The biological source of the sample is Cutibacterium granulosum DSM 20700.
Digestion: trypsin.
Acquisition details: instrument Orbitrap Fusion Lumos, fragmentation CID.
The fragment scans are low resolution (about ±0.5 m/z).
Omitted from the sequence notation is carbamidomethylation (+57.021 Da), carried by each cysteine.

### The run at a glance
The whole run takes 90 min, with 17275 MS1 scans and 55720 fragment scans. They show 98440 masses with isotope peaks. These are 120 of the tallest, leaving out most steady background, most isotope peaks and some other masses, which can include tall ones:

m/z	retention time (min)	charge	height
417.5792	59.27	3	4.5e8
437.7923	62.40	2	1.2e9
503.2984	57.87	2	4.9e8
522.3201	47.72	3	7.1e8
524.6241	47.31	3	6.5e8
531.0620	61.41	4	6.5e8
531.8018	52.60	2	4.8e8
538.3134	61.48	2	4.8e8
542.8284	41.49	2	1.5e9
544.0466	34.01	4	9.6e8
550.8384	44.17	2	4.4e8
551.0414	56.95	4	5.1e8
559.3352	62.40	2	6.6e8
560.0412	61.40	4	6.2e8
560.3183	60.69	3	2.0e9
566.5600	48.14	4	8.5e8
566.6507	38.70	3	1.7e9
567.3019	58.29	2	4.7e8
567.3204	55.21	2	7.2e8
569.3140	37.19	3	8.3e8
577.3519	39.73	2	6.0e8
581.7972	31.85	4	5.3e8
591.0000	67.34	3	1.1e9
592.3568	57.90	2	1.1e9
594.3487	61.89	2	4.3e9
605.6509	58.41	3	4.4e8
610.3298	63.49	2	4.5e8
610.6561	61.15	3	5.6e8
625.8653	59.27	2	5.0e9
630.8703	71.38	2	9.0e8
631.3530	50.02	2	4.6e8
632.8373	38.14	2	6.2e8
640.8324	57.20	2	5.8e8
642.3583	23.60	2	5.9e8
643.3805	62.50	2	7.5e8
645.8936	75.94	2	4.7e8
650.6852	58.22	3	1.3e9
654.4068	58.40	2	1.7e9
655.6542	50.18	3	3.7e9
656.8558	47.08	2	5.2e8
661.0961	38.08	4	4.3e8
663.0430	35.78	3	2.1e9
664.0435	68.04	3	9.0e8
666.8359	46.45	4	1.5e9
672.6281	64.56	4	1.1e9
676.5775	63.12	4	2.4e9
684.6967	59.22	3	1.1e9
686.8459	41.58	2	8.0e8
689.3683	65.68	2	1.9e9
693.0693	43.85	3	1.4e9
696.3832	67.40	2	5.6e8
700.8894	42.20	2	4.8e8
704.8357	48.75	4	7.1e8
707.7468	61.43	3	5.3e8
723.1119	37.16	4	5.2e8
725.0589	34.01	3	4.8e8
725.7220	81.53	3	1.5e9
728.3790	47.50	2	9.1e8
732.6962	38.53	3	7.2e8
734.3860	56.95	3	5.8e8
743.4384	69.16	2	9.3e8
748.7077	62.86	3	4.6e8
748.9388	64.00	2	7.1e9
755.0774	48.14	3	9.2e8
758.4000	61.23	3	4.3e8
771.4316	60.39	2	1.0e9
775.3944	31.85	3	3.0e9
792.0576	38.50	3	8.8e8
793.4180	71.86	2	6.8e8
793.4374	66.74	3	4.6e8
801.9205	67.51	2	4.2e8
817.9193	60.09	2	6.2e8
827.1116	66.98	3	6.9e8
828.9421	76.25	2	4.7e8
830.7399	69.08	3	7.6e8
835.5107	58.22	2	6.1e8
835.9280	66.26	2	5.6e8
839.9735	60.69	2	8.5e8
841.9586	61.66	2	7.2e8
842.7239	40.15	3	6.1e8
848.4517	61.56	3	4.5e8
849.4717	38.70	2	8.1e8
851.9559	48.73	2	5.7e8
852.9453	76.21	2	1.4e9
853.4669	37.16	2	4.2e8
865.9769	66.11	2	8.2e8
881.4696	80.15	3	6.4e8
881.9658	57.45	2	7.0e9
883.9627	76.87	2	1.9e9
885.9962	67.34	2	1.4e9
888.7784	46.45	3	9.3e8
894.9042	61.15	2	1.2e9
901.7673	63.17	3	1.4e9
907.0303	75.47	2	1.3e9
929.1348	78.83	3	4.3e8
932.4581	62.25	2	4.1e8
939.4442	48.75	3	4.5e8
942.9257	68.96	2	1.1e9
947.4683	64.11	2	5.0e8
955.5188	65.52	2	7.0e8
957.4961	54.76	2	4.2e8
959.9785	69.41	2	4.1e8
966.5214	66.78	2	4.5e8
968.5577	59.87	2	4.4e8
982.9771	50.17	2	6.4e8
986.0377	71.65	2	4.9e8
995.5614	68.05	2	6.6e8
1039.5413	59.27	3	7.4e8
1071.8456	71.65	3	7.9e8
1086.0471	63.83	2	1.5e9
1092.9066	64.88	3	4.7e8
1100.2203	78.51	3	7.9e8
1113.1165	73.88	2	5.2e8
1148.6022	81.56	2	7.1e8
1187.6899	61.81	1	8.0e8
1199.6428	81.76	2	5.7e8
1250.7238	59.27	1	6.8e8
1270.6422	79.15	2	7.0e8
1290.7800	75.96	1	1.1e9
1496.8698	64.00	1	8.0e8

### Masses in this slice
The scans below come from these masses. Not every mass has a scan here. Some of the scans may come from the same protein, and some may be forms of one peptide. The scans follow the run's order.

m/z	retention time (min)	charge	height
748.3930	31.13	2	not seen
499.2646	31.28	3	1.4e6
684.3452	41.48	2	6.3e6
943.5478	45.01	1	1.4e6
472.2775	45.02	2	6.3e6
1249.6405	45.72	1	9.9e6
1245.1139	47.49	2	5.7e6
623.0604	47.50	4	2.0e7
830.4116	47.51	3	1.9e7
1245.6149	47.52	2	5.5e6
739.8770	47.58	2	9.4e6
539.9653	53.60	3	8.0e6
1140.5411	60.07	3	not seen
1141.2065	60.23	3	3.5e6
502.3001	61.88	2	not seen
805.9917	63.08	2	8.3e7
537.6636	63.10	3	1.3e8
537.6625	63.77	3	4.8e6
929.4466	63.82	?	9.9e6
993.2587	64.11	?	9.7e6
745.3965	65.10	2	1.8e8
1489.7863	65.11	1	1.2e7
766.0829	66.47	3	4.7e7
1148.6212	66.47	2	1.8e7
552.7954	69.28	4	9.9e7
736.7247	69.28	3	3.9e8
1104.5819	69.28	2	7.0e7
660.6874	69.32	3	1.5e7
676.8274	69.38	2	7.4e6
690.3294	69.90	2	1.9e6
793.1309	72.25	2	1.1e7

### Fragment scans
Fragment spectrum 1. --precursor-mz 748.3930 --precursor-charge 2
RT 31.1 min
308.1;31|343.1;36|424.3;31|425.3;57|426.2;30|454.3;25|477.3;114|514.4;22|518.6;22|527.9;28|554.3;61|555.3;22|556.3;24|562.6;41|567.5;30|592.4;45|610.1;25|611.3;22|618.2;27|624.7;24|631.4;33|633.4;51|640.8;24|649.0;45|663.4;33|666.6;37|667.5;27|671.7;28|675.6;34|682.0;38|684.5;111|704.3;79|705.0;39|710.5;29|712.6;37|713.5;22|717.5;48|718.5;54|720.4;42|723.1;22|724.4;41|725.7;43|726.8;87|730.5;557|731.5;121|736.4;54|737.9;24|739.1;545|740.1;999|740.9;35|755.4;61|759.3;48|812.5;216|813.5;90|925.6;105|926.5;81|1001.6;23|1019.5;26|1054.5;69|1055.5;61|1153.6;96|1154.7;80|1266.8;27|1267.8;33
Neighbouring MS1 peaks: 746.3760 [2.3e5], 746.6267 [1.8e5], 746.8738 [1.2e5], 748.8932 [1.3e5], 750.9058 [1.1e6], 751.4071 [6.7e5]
Candidate: QTIVEIGYDSSRK (0.99)
Ion assignments:
precursor-H2O^2 739.1
y_7 812.5
y_4 477.3
b_6 684.5
y_8 925.6
y_10 1153.6
y_7 M+1 813.5
y_10 M+1 1154.7
y_9 1054.5
y_6 755.4
b_5-NH3 554.3
b_4-NH3 425.3
y_5 592.4
b_7-NH3 724.4
b_3 343.1
b_4-H2O 424.3
y_11 1266.8
b_9 1019.5
b_9-H2O 1001.6
b_5-NH3 M+1 555.3

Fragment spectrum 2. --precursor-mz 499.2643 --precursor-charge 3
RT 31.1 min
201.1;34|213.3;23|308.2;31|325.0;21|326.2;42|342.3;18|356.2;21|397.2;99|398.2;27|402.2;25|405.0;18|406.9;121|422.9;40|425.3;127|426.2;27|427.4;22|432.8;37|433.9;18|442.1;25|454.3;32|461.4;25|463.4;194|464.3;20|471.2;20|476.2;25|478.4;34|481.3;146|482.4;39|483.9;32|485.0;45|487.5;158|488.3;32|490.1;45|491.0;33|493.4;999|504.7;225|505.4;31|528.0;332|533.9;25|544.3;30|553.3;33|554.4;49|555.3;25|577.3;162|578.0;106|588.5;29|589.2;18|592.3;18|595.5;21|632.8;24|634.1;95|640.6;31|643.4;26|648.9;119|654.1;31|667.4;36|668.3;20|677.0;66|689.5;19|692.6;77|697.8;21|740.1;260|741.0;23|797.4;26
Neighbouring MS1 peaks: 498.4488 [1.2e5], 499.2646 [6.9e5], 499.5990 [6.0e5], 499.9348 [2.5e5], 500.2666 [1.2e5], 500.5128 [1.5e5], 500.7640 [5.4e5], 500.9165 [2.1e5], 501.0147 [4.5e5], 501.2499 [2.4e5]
Candidate: QTIVEIGYDSSRK (0.99)
Ion assignments:
precursor-H2O^3 493.4
y_9^2 528.0
y_8^2 463.4
y_10^2 577.3
b_4-NH3 425.3
y_7^2 406.9
y_11^2 634.1
b_4-NH3 M+1 426.2
y_5 592.3

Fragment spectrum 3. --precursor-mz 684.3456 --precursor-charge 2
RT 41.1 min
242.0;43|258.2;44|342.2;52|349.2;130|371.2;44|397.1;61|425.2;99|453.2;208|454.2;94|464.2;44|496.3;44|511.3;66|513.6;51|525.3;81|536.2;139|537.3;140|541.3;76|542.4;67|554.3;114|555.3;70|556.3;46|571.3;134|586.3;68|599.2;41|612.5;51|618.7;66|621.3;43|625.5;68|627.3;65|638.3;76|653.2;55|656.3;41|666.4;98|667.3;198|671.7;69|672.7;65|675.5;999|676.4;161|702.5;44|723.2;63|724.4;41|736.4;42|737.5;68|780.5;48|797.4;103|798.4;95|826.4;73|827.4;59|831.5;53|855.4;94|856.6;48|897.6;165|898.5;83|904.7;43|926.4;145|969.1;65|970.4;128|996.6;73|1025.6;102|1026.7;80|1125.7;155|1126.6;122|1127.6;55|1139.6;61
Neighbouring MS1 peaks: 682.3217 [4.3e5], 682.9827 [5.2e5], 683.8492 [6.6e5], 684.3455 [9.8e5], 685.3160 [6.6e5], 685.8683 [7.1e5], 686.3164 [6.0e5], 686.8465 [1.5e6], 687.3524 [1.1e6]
Against scan 1, the neutral mass is about 128.09 Da lighter. Shifted by that mass: scan 1's y_4 to 349.2 (y_3 here), y_5 to 464.2 (y_4 here), y_6 to 627.3 (y_5 here), y_8 to 797.4 (y_7 here), y_9 to 926.4 (y_8 here).
Candidate: QTIVEIGYDSSR (0.99)
Ion assignments:
precursor-H2O^2 675.5
y_6-NH3 or b_6-NH3 667.3
y_8 926.4
b_5 571.3
y_3 349.2
b_5-NH3 554.3
y_7 797.4
y_9 1025.6
b_4-NH3 425.2
b_6-H2O 666.4
y_9 M+1 1026.7
y_5 627.3
y_4 464.2

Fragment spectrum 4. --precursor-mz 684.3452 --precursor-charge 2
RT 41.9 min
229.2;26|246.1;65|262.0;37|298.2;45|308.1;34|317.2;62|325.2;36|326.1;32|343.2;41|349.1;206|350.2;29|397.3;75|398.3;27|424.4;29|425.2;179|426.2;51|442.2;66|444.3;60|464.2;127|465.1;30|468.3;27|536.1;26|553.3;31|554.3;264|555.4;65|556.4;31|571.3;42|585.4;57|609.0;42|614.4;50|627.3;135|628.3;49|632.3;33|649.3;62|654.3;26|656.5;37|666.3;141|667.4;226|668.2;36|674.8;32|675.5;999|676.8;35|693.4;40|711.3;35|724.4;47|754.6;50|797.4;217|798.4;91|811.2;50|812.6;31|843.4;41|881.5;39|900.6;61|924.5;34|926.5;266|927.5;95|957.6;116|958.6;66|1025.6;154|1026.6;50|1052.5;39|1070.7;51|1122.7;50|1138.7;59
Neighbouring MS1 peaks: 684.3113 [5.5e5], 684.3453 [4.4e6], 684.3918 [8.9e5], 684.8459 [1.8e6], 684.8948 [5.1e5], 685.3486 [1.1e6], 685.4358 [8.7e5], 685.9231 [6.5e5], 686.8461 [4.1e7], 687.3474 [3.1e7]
Same precursor as scan 3. Recurring here: scan 3's b_5, y_3, y_4, y_5, y_7, y_8 and y_9.
Candidate: QTIVEIGYDSSR (0.99)
Ion assignments:
precursor-H2O^2 675.5
y_8 926.5
b_5-NH3 554.3
b_6-NH3 or y_6-NH3 667.4
y_7 797.4
y_3 349.1
b_4-NH3 425.2
y_9 1025.6
b_6-H2O or y_6-H2O 666.3
y_5 627.3
y_4 464.2
y_8 M+1 927.5
y_7 M+1 798.4
b_4 442.2
b_5-NH3 M+1 555.4
y_10 1138.7
b_4-NH3 M+1 426.2
y_9 M+1 1026.6
y_5 M+1 628.3
b_7-NH3 724.4
b_5 571.3
b_3 343.2
b_3-H2O 325.2
b_5-H2O 553.3
y_4 M+1 465.1
b_4-H2O 424.4
y_3 M+1 350.2

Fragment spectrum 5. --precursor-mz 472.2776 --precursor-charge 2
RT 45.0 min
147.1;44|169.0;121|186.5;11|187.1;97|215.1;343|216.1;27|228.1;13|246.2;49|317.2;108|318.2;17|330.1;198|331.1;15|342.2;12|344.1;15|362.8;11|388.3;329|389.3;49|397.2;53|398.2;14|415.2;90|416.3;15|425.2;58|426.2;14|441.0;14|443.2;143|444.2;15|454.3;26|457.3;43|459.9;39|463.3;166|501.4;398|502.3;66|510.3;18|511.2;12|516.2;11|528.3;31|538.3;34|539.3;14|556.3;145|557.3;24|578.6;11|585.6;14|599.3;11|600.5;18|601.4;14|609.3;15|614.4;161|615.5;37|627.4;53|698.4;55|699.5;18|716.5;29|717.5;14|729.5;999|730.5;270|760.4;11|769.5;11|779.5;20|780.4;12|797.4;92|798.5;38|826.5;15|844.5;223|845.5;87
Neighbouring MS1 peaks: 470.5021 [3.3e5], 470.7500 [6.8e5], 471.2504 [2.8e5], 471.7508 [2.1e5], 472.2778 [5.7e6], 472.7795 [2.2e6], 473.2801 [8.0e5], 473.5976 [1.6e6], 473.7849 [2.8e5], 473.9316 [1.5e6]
Candidate: VDDLLAAVK (0.99)
Ion assignments:
y_7 729.5
y_5 501.4
b_2 215.1
y_4 388.3
y_7 M+1 730.5
y_8 844.5
b_3 330.1
precursor-H2O^2 463.3
y_6 614.4
b_5 556.3
b_4 443.2
y_3 317.2
a_2 187.1
b_8 797.4
a_4 415.2
y_8 M+1 845.5
y_5 M+1 502.3
b_4-H2O 425.2
b_7 698.4
b_6 627.4
y_4 M+1 389.3
y_2 246.2
y_1 147.1
b_8 M+1 798.5
y_6 M+1 615.5
b_5-H2O 538.3
a_5 528.3
b_5 M+1 557.3
b_8-H2O 779.5
b_7 M+1 699.5
b_4 M+1 444.2
b_4-H2O M+1 426.2
b_5-H2O M+1 539.3
b_8-H2O M+1 780.4

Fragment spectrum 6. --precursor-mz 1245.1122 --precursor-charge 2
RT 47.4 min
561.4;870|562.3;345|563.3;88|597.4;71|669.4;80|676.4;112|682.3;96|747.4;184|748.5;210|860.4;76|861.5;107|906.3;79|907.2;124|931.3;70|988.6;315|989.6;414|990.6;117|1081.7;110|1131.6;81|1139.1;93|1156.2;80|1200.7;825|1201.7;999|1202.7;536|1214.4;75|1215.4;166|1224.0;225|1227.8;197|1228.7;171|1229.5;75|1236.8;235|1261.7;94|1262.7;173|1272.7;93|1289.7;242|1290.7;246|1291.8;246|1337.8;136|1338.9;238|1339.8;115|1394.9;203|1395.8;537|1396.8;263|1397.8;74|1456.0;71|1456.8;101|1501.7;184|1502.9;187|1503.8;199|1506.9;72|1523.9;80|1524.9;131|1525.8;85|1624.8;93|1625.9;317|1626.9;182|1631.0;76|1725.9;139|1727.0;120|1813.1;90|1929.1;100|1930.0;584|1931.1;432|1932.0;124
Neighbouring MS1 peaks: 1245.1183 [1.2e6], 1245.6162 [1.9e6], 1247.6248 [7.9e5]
Candidate: TLFTSESVTEGHPDKIADAISDR (0.99)
Ion assignments:
y_5 561.4
y_11 1200.7
y_5 M+1 562.3
y_9 988.6
b_12 M+1 1290.7
b_12 1289.7
b_7-H2O 748.5
y_13 1394.9
b_14 M+1 1502.9
y_7 747.4
b_14 1501.7
b_16-NH3 1725.9
y_12 1337.8
b_16-NH3 M+1 1727.0
y_6 676.4
b_18 1929.1
a_12 1261.7
y_15 1624.8
y_14 1523.9
y_12^2 669.4
y_17^2 906.3
y_8 860.4
y_14-NH3 1506.9

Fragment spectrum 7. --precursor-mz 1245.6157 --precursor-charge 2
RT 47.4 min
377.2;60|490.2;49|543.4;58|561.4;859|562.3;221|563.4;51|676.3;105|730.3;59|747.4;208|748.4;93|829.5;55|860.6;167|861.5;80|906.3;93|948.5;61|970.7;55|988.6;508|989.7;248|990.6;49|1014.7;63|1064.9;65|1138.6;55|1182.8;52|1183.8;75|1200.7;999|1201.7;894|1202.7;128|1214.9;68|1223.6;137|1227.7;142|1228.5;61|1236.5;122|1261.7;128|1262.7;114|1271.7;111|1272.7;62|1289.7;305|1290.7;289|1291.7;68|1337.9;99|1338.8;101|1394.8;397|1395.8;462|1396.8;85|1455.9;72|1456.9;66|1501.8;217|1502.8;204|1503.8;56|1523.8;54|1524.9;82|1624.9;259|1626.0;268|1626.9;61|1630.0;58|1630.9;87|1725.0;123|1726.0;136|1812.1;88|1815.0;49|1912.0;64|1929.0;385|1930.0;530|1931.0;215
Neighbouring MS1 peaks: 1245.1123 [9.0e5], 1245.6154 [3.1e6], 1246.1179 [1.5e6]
Candidate: TLFTSESVTEGHPDKIADAISDR via the M+1 peak (0.99)
Ion assignments:
y_11 1200.7
y_11 M+1 1201.7
y_5 561.4
b_18 M+1 1930.0
y_9 988.6
y_13 1394.8
b_18 1929.0
b_12 1289.7
b_12 M+1 1290.7
y_15 M+1 1626.0
y_15 1624.9
y_9 M+1 989.7
y_5 M+1 562.3
b_14 1501.8
y_7 747.4
b_14 M+1 1502.8
y_8 860.6
b_16-H2O M+1 1726.0
a_12 1261.7
b_16-H2O 1725.0
b_12-H2O 1271.7
y_6 676.3
y_12 M+1 1338.8
y_12 1337.9
y_17^2 906.3
y_8 M+1 861.5
y_11-NH3 1183.8
y_20^2 1064.9
b_18-NH3 1912.0
b_9-H2O 948.5
y_3 377.2
b_15 1630.0
y_5-H2O 543.4
y_14 1523.8
y_11-H2O 1182.8
y_4 490.2

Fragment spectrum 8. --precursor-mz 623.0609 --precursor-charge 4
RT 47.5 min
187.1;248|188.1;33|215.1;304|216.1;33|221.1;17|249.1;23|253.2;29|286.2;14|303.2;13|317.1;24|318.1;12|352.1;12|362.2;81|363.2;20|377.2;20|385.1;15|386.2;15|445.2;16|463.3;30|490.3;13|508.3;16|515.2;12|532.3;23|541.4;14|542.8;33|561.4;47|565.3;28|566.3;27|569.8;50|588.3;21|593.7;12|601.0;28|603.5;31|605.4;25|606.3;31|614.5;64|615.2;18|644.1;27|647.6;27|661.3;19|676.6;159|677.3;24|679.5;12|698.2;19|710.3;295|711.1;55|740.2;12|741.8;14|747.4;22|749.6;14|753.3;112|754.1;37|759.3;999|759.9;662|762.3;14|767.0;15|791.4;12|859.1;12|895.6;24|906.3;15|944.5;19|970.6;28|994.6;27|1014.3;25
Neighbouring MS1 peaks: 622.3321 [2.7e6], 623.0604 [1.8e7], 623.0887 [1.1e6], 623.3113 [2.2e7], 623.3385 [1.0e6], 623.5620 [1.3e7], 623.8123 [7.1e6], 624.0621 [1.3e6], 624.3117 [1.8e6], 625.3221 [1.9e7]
Candidate: TLFTSESVTEGHPDKIADAISDR (0.99)
Ion assignments:
y_21^3 759.3
b_2 215.1
y_20^3 710.3
a_2 187.1
y_19^3 676.6
y_14-H2O^2 or y_21-H2O^3 753.3
b_3 362.2
y_5 561.4
b_4 463.3
y_11^2 601.0
y_19^2 1014.3
b_5-H2O 532.3
y_7 747.4
b_3 M+1 363.2

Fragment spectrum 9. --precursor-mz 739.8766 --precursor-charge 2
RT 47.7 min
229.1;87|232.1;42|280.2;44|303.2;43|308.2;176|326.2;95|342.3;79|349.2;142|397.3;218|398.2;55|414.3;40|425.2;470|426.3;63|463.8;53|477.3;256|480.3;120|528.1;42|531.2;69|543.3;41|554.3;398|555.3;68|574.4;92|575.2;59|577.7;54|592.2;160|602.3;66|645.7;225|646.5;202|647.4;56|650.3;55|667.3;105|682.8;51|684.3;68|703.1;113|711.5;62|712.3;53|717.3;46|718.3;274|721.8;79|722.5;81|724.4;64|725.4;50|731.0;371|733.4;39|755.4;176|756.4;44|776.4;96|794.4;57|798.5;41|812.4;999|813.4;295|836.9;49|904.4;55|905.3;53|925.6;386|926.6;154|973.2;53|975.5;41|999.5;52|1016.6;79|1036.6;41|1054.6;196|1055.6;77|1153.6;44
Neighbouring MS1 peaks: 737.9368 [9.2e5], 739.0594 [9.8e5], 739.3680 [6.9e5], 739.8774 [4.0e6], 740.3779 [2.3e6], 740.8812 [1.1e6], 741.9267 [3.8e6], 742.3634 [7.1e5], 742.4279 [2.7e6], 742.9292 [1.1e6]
Against scan 1, this peptide measures about 17.03 Da lighter. Recurring here: scan 1's y_4, y_5, y_6, y_7, y_8, y_9 and y_10. Moved by the same mass: scan 1's b_3 to 326.2, b_6 to 667.3.
Candidate: (pyro)-QTIVEIGYDSSRK (0.99)
Ion assignments:
y_7 812.4
b_4 425.2
b_5 554.3
y_8 925.6
precursor-H2O^2 731.0
y_7 M+1 813.4
y_4 477.3
a_4 397.3
y_9 1054.6
y_6 755.4
b_3-H2O 308.2
y_5 592.2
y_8 M+1 926.6
b_6 667.3
b_3 326.2
y_5-H2O 574.4
y_9 M+1 1055.6
b_5 M+1 555.3
b_7 724.4
b_4 M+1 426.3
y_7-H2O 794.4
b_6-NH3 650.3
y_6 M+1 756.4
y_10 1153.6
y_2 303.2
y_9-H2O 1036.6

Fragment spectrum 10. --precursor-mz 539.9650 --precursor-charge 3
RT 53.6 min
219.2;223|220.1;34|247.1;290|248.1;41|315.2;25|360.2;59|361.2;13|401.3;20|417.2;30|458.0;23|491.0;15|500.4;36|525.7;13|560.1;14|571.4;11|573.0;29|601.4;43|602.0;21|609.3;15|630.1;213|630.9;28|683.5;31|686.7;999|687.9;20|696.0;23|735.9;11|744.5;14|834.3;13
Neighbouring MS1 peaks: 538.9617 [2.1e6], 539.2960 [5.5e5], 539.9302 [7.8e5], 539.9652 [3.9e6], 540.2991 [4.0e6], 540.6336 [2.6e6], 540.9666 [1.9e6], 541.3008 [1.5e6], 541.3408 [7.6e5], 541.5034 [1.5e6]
Candidate: FVIGGPMGDIGLTGRK (0.99)
Ion assignments:
y_14^2 686.7
b_2 247.1
a_2 219.2
y_13^2 or b_13^2 630.1
y_12^2 601.4
b_4 417.2
y_11^2 573.0
y_14^3 458.0
y_7 744.5

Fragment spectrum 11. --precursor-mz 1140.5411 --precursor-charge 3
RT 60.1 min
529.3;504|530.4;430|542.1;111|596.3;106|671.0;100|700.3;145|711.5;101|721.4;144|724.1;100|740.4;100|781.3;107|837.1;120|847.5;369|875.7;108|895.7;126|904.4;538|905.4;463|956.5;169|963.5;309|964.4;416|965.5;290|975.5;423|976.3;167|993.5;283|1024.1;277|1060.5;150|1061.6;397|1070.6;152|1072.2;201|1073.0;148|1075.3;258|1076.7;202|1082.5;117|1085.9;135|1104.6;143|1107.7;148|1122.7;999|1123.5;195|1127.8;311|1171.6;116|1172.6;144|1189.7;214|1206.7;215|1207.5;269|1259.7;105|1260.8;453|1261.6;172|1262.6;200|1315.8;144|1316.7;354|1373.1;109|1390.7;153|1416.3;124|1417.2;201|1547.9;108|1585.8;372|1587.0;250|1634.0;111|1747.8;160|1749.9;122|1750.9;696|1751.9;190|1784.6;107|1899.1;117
Candidate: KAFDGASCGVNVALDNQSPDIAQGVN(deam)NSWEVR (0.55); or KAFDGASCGVNVALDNQSPDIAQGVNN(deam)SWEVR (0.25); or KAFDGASCGVNVALDNQSPDIAQ(deam)GVNNSWEVR (0.15)
Localization is not certain.
Ion assignments (first sequence):
y_7 905.4
y_11 1260.8
b_10-H2O 975.5
y_9 1061.6
y_14 1585.8
b_10 993.5
b_20^2 1024.1
y_14 M+1 1587.0
b_12 1206.7
y_10 1189.7
y_19^2 1072.2
y_11 M+1 1261.6
b_10-H2O M+1 976.3
b_17 1747.8
b_14 1390.7
b_26^2 1315.8
y_10-NH3 1172.6
b_28^2 1416.3
y_15^2 837.1
b_27^2 1373.1
b_13-H2O 1259.7

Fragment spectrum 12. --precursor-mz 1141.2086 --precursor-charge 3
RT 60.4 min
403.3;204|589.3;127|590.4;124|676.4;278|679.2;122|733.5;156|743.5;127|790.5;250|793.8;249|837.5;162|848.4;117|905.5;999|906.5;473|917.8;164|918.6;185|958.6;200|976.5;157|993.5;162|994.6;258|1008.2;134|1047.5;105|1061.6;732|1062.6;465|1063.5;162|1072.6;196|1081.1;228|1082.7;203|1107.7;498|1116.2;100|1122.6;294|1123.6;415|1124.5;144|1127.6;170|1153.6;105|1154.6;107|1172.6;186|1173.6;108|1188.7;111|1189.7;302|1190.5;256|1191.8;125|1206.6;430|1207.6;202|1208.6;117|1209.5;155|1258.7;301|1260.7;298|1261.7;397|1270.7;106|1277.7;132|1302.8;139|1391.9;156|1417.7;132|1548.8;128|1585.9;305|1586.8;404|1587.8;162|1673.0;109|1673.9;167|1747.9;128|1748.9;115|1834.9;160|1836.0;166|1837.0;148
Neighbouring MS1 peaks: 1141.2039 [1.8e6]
Candidate: KAFDGASCGVNVALDNQSPDIAQGVN(deam)NSWEVR via the M+2 peak (0.80); or KAFDGASCGVNVALDNQSPDIAQGVNN(deam)SWEVR via the M+2 peak (0.10)
Ion assignments (first sequence):
y_7 905.5
y_9 1061.6
y_20^2 1107.7
y_7 M+1 906.5
y_9 M+1 1062.6
b_12 1206.6
y_14 1585.9
y_10 1189.7
y_11 1260.7
y_5 676.4
y_10 M+1 1190.5
y_6 790.5
y_14^2 793.8
y_3 403.3
b_12 M+1 1207.6
y_10-NH3 1172.6
b_18 M+1 1836.0
b_8 837.5
b_10 993.5
b_18 1834.9
b_10-NH3 976.5
b_13 1277.7
b_17 1747.9
y_4 589.3
b_17 M+1 1748.9
b_12-H2O 1188.7
y_15 1673.0
y_10-NH3 M+1 1173.6
b_22^2 1116.2

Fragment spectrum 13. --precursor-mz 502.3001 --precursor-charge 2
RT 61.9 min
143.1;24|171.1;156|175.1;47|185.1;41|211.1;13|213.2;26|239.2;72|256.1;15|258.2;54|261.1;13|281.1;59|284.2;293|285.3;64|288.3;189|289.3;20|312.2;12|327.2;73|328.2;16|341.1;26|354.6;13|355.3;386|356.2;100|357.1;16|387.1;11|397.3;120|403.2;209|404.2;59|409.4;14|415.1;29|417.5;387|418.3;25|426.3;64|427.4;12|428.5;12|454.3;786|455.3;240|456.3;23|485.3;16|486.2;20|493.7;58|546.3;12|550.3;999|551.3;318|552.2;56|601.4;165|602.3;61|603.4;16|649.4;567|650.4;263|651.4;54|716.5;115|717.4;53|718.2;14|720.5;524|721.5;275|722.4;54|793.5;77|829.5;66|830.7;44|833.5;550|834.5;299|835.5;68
Candidate: AVLAVFDLR (0.99)
Ion assignments:
y_4 550.3
b_5 454.3
y_5 649.4
y_7 833.5
y_6 720.5
y_7^2 417.5
b_4 355.3
y_4 M+1 551.3
y_7 M+1 834.5
b_3 284.2
y_6 M+1 721.5
y_5 M+1 650.4
b_5 M+1 455.3
y_3 403.2
y_2 288.3
b_6 601.4
b_2 171.1
b_7 716.5
b_4 M+1 356.2
a_4 327.2
b_8 829.5
a_5 426.3
b_6 M+1 602.3
y_3 M+1 404.2
b_7 M+1 717.4
y_1 175.1
b_8 M+1 830.7
a_2 143.1

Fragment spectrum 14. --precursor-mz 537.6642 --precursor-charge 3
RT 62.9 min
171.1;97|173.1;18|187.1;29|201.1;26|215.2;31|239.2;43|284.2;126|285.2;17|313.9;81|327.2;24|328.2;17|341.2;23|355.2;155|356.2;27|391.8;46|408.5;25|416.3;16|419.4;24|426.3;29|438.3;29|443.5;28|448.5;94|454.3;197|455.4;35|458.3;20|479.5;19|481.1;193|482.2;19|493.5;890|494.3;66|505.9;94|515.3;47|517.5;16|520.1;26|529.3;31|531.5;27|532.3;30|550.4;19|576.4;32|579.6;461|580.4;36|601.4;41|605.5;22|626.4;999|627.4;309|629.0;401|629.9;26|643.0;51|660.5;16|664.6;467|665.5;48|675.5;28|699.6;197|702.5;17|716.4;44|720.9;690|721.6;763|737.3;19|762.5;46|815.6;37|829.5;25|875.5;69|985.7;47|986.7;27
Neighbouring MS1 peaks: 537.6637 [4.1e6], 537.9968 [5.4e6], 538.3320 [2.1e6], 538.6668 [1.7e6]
Relative to scan 13, this peptide measures about 607.39 Da heavier. Recurring here: scan 13's b_2, b_3, b_4, b_5, b_6, b_7 and b_8. Moved by the same mass, divided by the ion's charge: that scan's y_7^2 to 720.9 (y_13^2 here).
Candidate: AVLAVFDLRPAAIVR (0.99)
Ion assignments:
y_6 626.4
b_9^2 493.5
y_13^2 720.9
y_12^2 664.6
y_10^2 579.6
y_11^2 629.0
y_6 M+1 627.4
b_5 454.3
y_13^3 481.1
b_4 355.2
b_3 284.2
b_2 171.1
y_8^2 448.5
y_9^2 505.9
y_6^2 313.9
b_9 985.7
y_7^2 391.8
b_7 716.4
b_6 601.4
b_5 M+1 455.4
y_5 529.3
a_5 426.3
b_4 M+1 356.2
b_9 M+1 986.7
b_8 829.5
a_4 327.2
y_4 458.3

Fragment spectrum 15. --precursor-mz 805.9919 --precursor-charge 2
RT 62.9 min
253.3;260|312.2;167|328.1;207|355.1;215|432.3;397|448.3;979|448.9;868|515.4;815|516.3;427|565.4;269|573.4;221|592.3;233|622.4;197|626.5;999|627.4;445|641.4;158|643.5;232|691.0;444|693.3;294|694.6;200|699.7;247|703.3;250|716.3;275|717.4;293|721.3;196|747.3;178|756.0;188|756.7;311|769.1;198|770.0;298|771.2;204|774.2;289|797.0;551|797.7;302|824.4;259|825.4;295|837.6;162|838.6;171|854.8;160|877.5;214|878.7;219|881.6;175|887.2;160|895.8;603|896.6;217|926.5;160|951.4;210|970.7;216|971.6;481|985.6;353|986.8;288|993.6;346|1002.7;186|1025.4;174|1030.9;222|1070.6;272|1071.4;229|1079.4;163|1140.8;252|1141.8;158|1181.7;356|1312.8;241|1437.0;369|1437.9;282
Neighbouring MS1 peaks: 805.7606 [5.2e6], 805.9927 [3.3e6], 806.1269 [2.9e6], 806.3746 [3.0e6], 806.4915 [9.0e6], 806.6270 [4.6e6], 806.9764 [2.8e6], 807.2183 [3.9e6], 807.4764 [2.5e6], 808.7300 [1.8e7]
The same neutral mass as scan 14, in a different charge state and at about the same time. The peaks in common include scan 14's b_4, b_7, b_9, y_6, y_8^2 and y_13^2.
Candidate: AVLAVFDLRPAAIVR (0.90)
Ion assignments:
y_6 626.5
y_8^2 448.3
y_8 895.8
precursor-H2O^2 797.0
y_6 M+1 627.4
b_14 1437.0
b_9 985.6
b_14 M+1 1437.9
b_7 716.3
y_10-NH3 1140.8
a_6 573.4
y_8-NH3 878.7
y_8 M+1 896.6
b_4 355.1
y_13^2 721.3
y_10-NH3 M+1 1141.8

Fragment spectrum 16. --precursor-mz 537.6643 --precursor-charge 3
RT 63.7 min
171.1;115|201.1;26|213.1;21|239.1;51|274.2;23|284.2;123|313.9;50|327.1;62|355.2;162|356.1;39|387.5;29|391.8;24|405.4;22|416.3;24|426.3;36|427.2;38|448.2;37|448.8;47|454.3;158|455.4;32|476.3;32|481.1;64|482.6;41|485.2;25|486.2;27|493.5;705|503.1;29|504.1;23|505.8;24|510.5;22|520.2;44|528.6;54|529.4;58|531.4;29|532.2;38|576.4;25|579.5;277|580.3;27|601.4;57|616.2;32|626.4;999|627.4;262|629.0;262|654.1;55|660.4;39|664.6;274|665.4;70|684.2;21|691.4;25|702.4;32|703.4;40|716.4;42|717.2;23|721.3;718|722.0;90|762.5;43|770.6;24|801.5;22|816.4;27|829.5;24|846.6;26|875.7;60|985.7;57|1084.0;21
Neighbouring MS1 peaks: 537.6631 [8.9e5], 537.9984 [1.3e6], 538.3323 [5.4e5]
The same precursor as scan 14. Shared peaks include scan 14's y_5, y_6, y_7^2, y_9^2, y_10^2, y_11^2, y_12^2 and y_13^2.
Candidate: AVLAVFDLRPAAIVR (0.99)
Ion assignments:
y_6 626.4
y_13^2 721.3
b_9^2 493.5
y_10^2 579.5
y_12^2 664.6
y_6 M+1 627.4
y_11^2 629.0
b_4 355.2
b_5 454.3
b_3 284.2
b_2 171.1
y_5 529.4
b_9 985.7
b_6 601.4
b_7 716.4
b_4 M+1 356.1
b_5 M+1 455.4
y_14^2 770.6
b_8 829.5
y_9^2 505.8
y_7^2 391.8
y_2 274.2
b_7 M+1 717.2

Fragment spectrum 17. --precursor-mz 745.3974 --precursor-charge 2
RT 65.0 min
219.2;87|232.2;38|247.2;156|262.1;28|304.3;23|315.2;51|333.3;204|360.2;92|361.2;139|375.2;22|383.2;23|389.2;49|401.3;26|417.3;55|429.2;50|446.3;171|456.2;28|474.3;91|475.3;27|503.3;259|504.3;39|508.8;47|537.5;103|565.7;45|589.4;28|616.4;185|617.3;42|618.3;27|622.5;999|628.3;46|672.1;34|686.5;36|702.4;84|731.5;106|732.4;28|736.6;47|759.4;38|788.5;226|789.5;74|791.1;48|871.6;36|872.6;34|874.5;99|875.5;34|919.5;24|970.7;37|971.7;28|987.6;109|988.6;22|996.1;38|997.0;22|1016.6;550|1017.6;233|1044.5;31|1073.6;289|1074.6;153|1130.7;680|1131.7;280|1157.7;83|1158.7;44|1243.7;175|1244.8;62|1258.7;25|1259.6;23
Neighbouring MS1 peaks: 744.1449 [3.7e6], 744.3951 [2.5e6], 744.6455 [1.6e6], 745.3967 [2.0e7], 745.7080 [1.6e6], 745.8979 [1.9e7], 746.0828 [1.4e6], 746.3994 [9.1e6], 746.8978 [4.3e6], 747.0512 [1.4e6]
Against scan 10, this peptide measures about 128.09 Da lighter. The peaks in common include that scan's b_2 and b_4. Moved by the same mass, divided by the ion's charge: scan 10's y_7 to 616.4 (y_6 here), y_12^2 to 537.5 (y_11^2 here), y_14^2 to 622.5 (y_13^2 here).
Candidate: FVIGGPMGDIGLTGR (0.99)
Ion assignments:
y_13^2 622.5
y_12 1130.7
y_10 1016.6
y_11 1073.6
y_12 M+1 1131.7
y_5 503.3
y_10 M+1 1017.6
y_8 788.5
y_3 333.3
y_6 616.4
y_13 1243.7
y_4 446.3
b_2 247.2
y_11 M+1 1074.6
b_10 987.6
y_7 731.5
y_11^2 537.5
b_9 874.5
b_3 360.2
b_5 474.3
a_2 219.2
b_7 702.4
b_12 1157.7
y_8 M+1 789.5
y_13 M+1 1244.8
b_4 417.3
y_3-H2O 315.2
y_4-NH3 429.2
a_4 389.2
precursor-H2O^2 736.6
b_12 M+1 1158.7
y_6 M+1 617.3
y_5 M+1 504.3
b_8 759.4
y_2 232.2
b_9 M+1 875.5
b_11 1044.5
y_7 M+1 732.4
b_5 M+1 475.3
b_13 1258.7
y_9 919.5
b_13 M+1 1259.6
b_10 M+1 988.6

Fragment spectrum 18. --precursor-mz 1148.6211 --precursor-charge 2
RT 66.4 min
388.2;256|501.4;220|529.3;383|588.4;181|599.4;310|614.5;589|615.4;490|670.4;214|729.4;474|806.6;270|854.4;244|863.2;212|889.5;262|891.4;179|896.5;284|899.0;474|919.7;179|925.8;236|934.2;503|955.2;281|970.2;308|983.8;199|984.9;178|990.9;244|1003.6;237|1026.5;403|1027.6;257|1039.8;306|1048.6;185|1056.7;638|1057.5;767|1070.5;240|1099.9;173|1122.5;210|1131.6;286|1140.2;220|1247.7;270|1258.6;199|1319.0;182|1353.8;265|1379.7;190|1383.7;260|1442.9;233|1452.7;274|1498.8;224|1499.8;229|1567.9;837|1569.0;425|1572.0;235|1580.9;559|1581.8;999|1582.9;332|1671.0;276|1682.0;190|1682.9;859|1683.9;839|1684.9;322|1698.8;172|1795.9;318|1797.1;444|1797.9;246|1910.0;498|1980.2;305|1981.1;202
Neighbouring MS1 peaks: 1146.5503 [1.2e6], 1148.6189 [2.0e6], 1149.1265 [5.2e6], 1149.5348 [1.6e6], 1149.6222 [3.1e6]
Against scan 5, this peptide measures about 1352.69 Da heavier. The peaks in common include that scan's y_4, y_5, y_6 and y_7. Shifted by that mass: that scan's b_2 to 1567.9 (b_14 here), b_3 to 1682.9 (b_15 here), b_4 to 1795.9 (b_16 here), b_6 to 1980.2 (b_18 here).
Candidate: ALPGVTWEQTNRVDDLLAAVK (0.99)
Ion assignments:
b_15 1682.9
b_15 M+1 1683.9
b_14 1567.9
y_19^2 1056.7
y_6 614.5
y_7 729.4
b_14 M+1 1569.0
b_16 1795.9
b_18 1980.2
b_17^2 955.2
b_13 1452.7
b_12 1353.8
y_4 388.2
b_8 854.4
b_18^2 990.9
y_14 1572.0
y_13 1442.9
y_5 501.4
b_18 M+1 1981.1
y_10 1099.9

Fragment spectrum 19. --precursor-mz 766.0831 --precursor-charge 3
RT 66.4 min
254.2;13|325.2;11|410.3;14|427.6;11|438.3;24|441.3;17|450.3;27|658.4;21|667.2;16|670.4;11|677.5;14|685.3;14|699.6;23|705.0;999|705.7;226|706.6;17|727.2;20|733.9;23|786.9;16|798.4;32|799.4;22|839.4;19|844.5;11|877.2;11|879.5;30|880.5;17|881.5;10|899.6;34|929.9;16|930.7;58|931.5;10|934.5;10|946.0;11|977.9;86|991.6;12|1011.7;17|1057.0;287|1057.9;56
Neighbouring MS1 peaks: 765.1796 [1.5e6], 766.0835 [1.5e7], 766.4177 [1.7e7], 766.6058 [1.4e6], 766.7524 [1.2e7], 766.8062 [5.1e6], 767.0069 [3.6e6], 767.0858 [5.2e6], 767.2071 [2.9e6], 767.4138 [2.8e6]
Candidate: ALPGVTWEQTNRVDDLLAAVK (0.90)
Ion assignments:
y_19^3 705.0
y_19^2 1057.0
y_15^2 879.5
b_5 438.3

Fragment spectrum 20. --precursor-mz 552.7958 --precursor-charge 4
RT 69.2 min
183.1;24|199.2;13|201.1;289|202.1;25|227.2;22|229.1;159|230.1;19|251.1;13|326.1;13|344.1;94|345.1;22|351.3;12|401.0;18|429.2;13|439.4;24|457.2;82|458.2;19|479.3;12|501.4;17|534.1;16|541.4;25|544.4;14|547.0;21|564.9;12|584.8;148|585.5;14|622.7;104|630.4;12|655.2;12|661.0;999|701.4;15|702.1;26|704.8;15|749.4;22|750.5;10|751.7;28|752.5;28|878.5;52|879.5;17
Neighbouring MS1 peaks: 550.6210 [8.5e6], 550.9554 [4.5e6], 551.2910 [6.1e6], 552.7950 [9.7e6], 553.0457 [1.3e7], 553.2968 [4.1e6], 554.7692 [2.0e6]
Candidate: DLDLLHPIYSQLVAGGHFGR (0.90)
Ion assignments:
y_18^3 661.0
a_2 201.1
b_2 229.1
y_17^3 622.7
b_3 344.1
b_4 457.2
y_14^2 751.7
y_15^3 547.0
b_4 M+1 458.2

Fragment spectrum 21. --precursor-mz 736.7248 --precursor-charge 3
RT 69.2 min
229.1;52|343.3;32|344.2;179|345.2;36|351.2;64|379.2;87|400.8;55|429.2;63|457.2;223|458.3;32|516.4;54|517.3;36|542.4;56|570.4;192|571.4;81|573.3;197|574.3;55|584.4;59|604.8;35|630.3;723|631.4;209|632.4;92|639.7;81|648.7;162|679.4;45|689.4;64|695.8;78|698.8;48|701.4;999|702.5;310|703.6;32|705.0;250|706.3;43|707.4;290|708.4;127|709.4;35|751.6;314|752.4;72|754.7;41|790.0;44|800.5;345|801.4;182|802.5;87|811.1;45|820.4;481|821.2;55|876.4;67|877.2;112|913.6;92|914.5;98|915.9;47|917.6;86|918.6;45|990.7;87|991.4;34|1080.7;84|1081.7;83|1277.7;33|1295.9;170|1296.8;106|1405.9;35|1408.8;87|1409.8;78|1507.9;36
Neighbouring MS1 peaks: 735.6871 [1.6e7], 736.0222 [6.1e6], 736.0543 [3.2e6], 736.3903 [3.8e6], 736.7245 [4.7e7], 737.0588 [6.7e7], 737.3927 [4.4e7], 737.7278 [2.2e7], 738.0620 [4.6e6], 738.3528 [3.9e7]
The same neutral mass as scan 20, in a different charge state and at about the same time. The peaks in common include scan 20's b_2, b_3, b_4 and y_14^2.
Candidate: DLDLLHPIYSQLVAGGHFGR (0.99)
Ion assignments:
y_7 701.4
y_6 630.3
y_15^2 820.4
y_8 800.5
y_14^2 751.6
y_7 M+1 702.5
b_6 707.4
b_12^2 705.0
b_4 457.2
y_6 M+1 631.4
y_5 573.3
b_5 570.4
y_8 M+1 801.4
b_3 344.2
b_11^2 648.7
b_6 M+1 708.4
y_9 913.6
y_18^2 990.7
b_12 1408.8
y_3 379.2
b_8 917.6
b_9 1080.7
b_5 M+1 571.4
b_11-H2O^2 or b_11-NH3^2 639.7
b_12 M+1 1409.8
y_16^2 876.4
b_6-H2O 689.4
y_7^2 351.2
b_10^2 584.4
a_5 542.4
y_5 M+1 574.3
y_8^2 400.8
y_4 516.4
b_2 229.1
b_8 M+1 918.6
y_15-H2O^2 811.1
a_6 679.4
b_14^2 790.0
b_13^2 754.7
b_13 1507.9
b_11-H2O 1277.7
b_4 M+1 458.3

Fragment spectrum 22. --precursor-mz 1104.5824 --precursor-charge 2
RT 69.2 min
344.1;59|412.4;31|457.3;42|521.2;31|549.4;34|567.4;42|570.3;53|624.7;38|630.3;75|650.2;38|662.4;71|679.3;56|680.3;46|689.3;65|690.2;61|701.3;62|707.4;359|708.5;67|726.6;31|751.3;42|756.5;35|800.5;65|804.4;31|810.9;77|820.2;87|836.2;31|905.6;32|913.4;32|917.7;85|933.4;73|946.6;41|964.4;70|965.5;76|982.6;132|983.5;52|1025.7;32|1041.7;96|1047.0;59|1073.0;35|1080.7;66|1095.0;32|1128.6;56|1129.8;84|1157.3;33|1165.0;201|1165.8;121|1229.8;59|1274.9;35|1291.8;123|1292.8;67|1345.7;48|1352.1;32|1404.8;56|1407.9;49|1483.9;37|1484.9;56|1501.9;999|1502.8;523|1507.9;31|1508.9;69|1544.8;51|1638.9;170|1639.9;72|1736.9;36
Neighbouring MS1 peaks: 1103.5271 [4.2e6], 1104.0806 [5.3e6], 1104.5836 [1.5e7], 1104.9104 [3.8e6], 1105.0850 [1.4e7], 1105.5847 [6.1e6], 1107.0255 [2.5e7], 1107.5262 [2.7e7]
Same neutral mass as scan 21, in a different charge state and at about the same time. Shared peaks include that scan's b_6, b_8, b_9, b_13, y_6, y_7, y_8 and y_15^2.
Candidate: DLDLLHPIYSQLVAGGHFGR (0.99)
Ion assignments:
y_14 1501.9
y_14 M+1 1502.8
b_6 707.4
y_15 1638.9
y_12 1291.8
y_10 1041.7
y_15^2 820.2
b_8 917.7
y_6 630.3
y_15 M+1 1639.9
y_12 M+1 1292.8
b_6 M+1 708.5
b_9 1080.7
y_8 800.5
y_7 701.3
b_3 344.1
y_14-NH3 1484.9
y_13 1404.8
y_11 1128.6
b_5 570.3
b_4 457.3
y_14-H2O 1483.9
b_7 804.4
b_13 1507.9

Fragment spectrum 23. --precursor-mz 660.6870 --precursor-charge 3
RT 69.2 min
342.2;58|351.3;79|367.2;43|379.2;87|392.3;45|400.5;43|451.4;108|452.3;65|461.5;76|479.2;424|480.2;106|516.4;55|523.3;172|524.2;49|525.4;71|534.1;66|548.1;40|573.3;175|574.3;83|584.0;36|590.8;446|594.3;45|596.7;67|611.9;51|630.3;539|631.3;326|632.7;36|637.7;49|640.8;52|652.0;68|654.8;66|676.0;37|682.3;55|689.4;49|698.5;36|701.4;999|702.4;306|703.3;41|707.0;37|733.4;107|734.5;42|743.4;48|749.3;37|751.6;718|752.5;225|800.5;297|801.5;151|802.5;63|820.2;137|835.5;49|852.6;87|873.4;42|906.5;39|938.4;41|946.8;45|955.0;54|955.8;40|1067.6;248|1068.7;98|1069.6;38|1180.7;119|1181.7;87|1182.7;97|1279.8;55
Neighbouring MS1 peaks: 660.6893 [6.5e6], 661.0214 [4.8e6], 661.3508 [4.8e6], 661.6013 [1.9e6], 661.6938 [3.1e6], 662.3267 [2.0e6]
Against scan 22, this peptide measures about 228.11 Da lighter. The peaks in common include scan 22's y_6, y_7, y_8 and y_15^2. Shifted by that mass: that scan's b_5 to 342.2 (b_3 here), b_6 to 479.2 (b_4 here), b_8 to 689.4 (b_6 here), b_9 to 852.6 (b_7 here), b_13 to 1279.8 (b_11 here).
Candidate: DLLHPIYSQLVAGGHFGR (0.99)
Ion assignments:
y_7 701.4
y_14^2 751.6
y_6 630.3
b_10^2 590.8
b_4 479.2
y_7 M+1 702.4
y_8 800.5
b_9 1067.6
y_5 573.3
y_15^2 820.2
b_10 1180.7
a_4 451.4
b_4 M+1 480.2
b_9 M+1 1068.7
b_7 852.6
y_3 379.2
b_10 M+1 1181.7
y_5 M+1 574.3
y_7^2 351.3
b_3 342.2
y_4 516.4
b_11 1279.8
b_6 689.4
b_12^2 676.0

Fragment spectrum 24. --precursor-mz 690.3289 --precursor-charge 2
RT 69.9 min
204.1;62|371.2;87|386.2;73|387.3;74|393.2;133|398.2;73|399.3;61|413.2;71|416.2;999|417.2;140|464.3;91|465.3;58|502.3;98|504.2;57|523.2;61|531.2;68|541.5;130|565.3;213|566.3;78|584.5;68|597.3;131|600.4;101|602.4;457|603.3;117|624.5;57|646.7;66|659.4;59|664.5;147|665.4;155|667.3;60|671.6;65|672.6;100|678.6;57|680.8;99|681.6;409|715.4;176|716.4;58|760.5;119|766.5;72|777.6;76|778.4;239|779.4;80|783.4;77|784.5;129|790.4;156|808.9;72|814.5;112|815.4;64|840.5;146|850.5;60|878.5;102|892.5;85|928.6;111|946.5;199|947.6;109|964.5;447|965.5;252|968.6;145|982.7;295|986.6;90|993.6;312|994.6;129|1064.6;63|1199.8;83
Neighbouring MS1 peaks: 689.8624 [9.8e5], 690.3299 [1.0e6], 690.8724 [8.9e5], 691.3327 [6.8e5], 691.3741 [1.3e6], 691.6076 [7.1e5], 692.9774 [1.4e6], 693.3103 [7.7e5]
Candidate: N(deam)GTLDYLWPDGK (0.95)
Ion assignments:
y_4 416.2
y_5 602.4
b_8 964.5
precursor-H2O^2 681.6
y_8 993.6
b_8 M+1 965.5
b_7 778.4
b_8-H2O 946.5
y_6 715.4
b_6 665.4
y_4 M+1 417.2
y_8 M+1 994.6
b_7-H2O 760.5
y_5 M+1 603.3
b_8-H2O M+1 947.6
y_7 878.5
b_5 502.3
b_7 M+1 779.4
b_4 387.3
y_4-H2O 398.2
y_5-H2O 584.5
y_2 204.1
y_6 M+1 716.4

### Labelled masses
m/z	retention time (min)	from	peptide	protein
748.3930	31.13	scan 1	QTIVEIGYDSSRK	metK
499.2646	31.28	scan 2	QTIVEIGYDSSRK	metK
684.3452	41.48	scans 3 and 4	QTIVEIGYDSSR	metK
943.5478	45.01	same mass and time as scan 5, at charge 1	VDDLLAAVK	metK
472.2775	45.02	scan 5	VDDLLAAVK	metK
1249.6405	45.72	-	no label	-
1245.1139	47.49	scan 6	TLFTSESVTEGHPDKIADAISDR	metK
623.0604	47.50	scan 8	TLFTSESVTEGHPDKIADAISDR	metK
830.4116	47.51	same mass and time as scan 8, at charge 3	TLFTSESVTEGHPDKIADAISDR	metK
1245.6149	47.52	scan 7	TLFTSESVTEGHPDKIADAISDR via the M+1 peak	metK
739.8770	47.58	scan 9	(pyro)-QTIVEIGYDSSRK	metK
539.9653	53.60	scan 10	FVIGGPMGDIGLTGRK	metK
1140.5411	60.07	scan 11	KAFDGASCGVNVALDNQSPDIAQGVN(deam)NSWEVR (site uncertain)	metK
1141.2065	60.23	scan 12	KAFDGASCGVNVALDNQSPDIAQGVN(deam)NSWEVR via the M+2 peak (uncertain)	metK
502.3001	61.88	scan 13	AVLAVFDLR	metK
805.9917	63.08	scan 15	AVLAVFDLRPAAIVR	metK
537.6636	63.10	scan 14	AVLAVFDLRPAAIVR	metK
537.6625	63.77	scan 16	AVLAVFDLRPAAIVR	metK
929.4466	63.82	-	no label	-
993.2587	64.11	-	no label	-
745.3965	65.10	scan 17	FVIGGPMGDIGLTGR	metK
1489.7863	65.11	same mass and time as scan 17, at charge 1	FVIGGPMGDIGLTGR	metK
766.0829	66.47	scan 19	ALPGVTWEQTNRVDDLLAAVK	metK
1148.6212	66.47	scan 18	ALPGVTWEQTNRVDDLLAAVK	metK
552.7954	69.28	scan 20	DLDLLHPIYSQLVAGGHFGR	metK
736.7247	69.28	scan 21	DLDLLHPIYSQLVAGGHFGR	metK
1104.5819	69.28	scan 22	DLDLLHPIYSQLVAGGHFGR	metK
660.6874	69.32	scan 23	DLLHPIYSQLVAGGHFGR	metK
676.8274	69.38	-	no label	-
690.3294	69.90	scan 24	N(deam)GTLDYLWPDGK	metK
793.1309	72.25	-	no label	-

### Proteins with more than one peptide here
- Scans 1, 2, 3, 4, 5, 6, 7, 8, 9, 10, 11, 12, 13, 14, 15, 16, 17, 18, 19, 20, 21, 22, 23 and 24: 13 peptides of S-adenosylmethionine synthase (metK, U1GJ98). These scans cover residues 5-27, 72-115, 165-176, 244-259 and 342-397 of its 397 residues.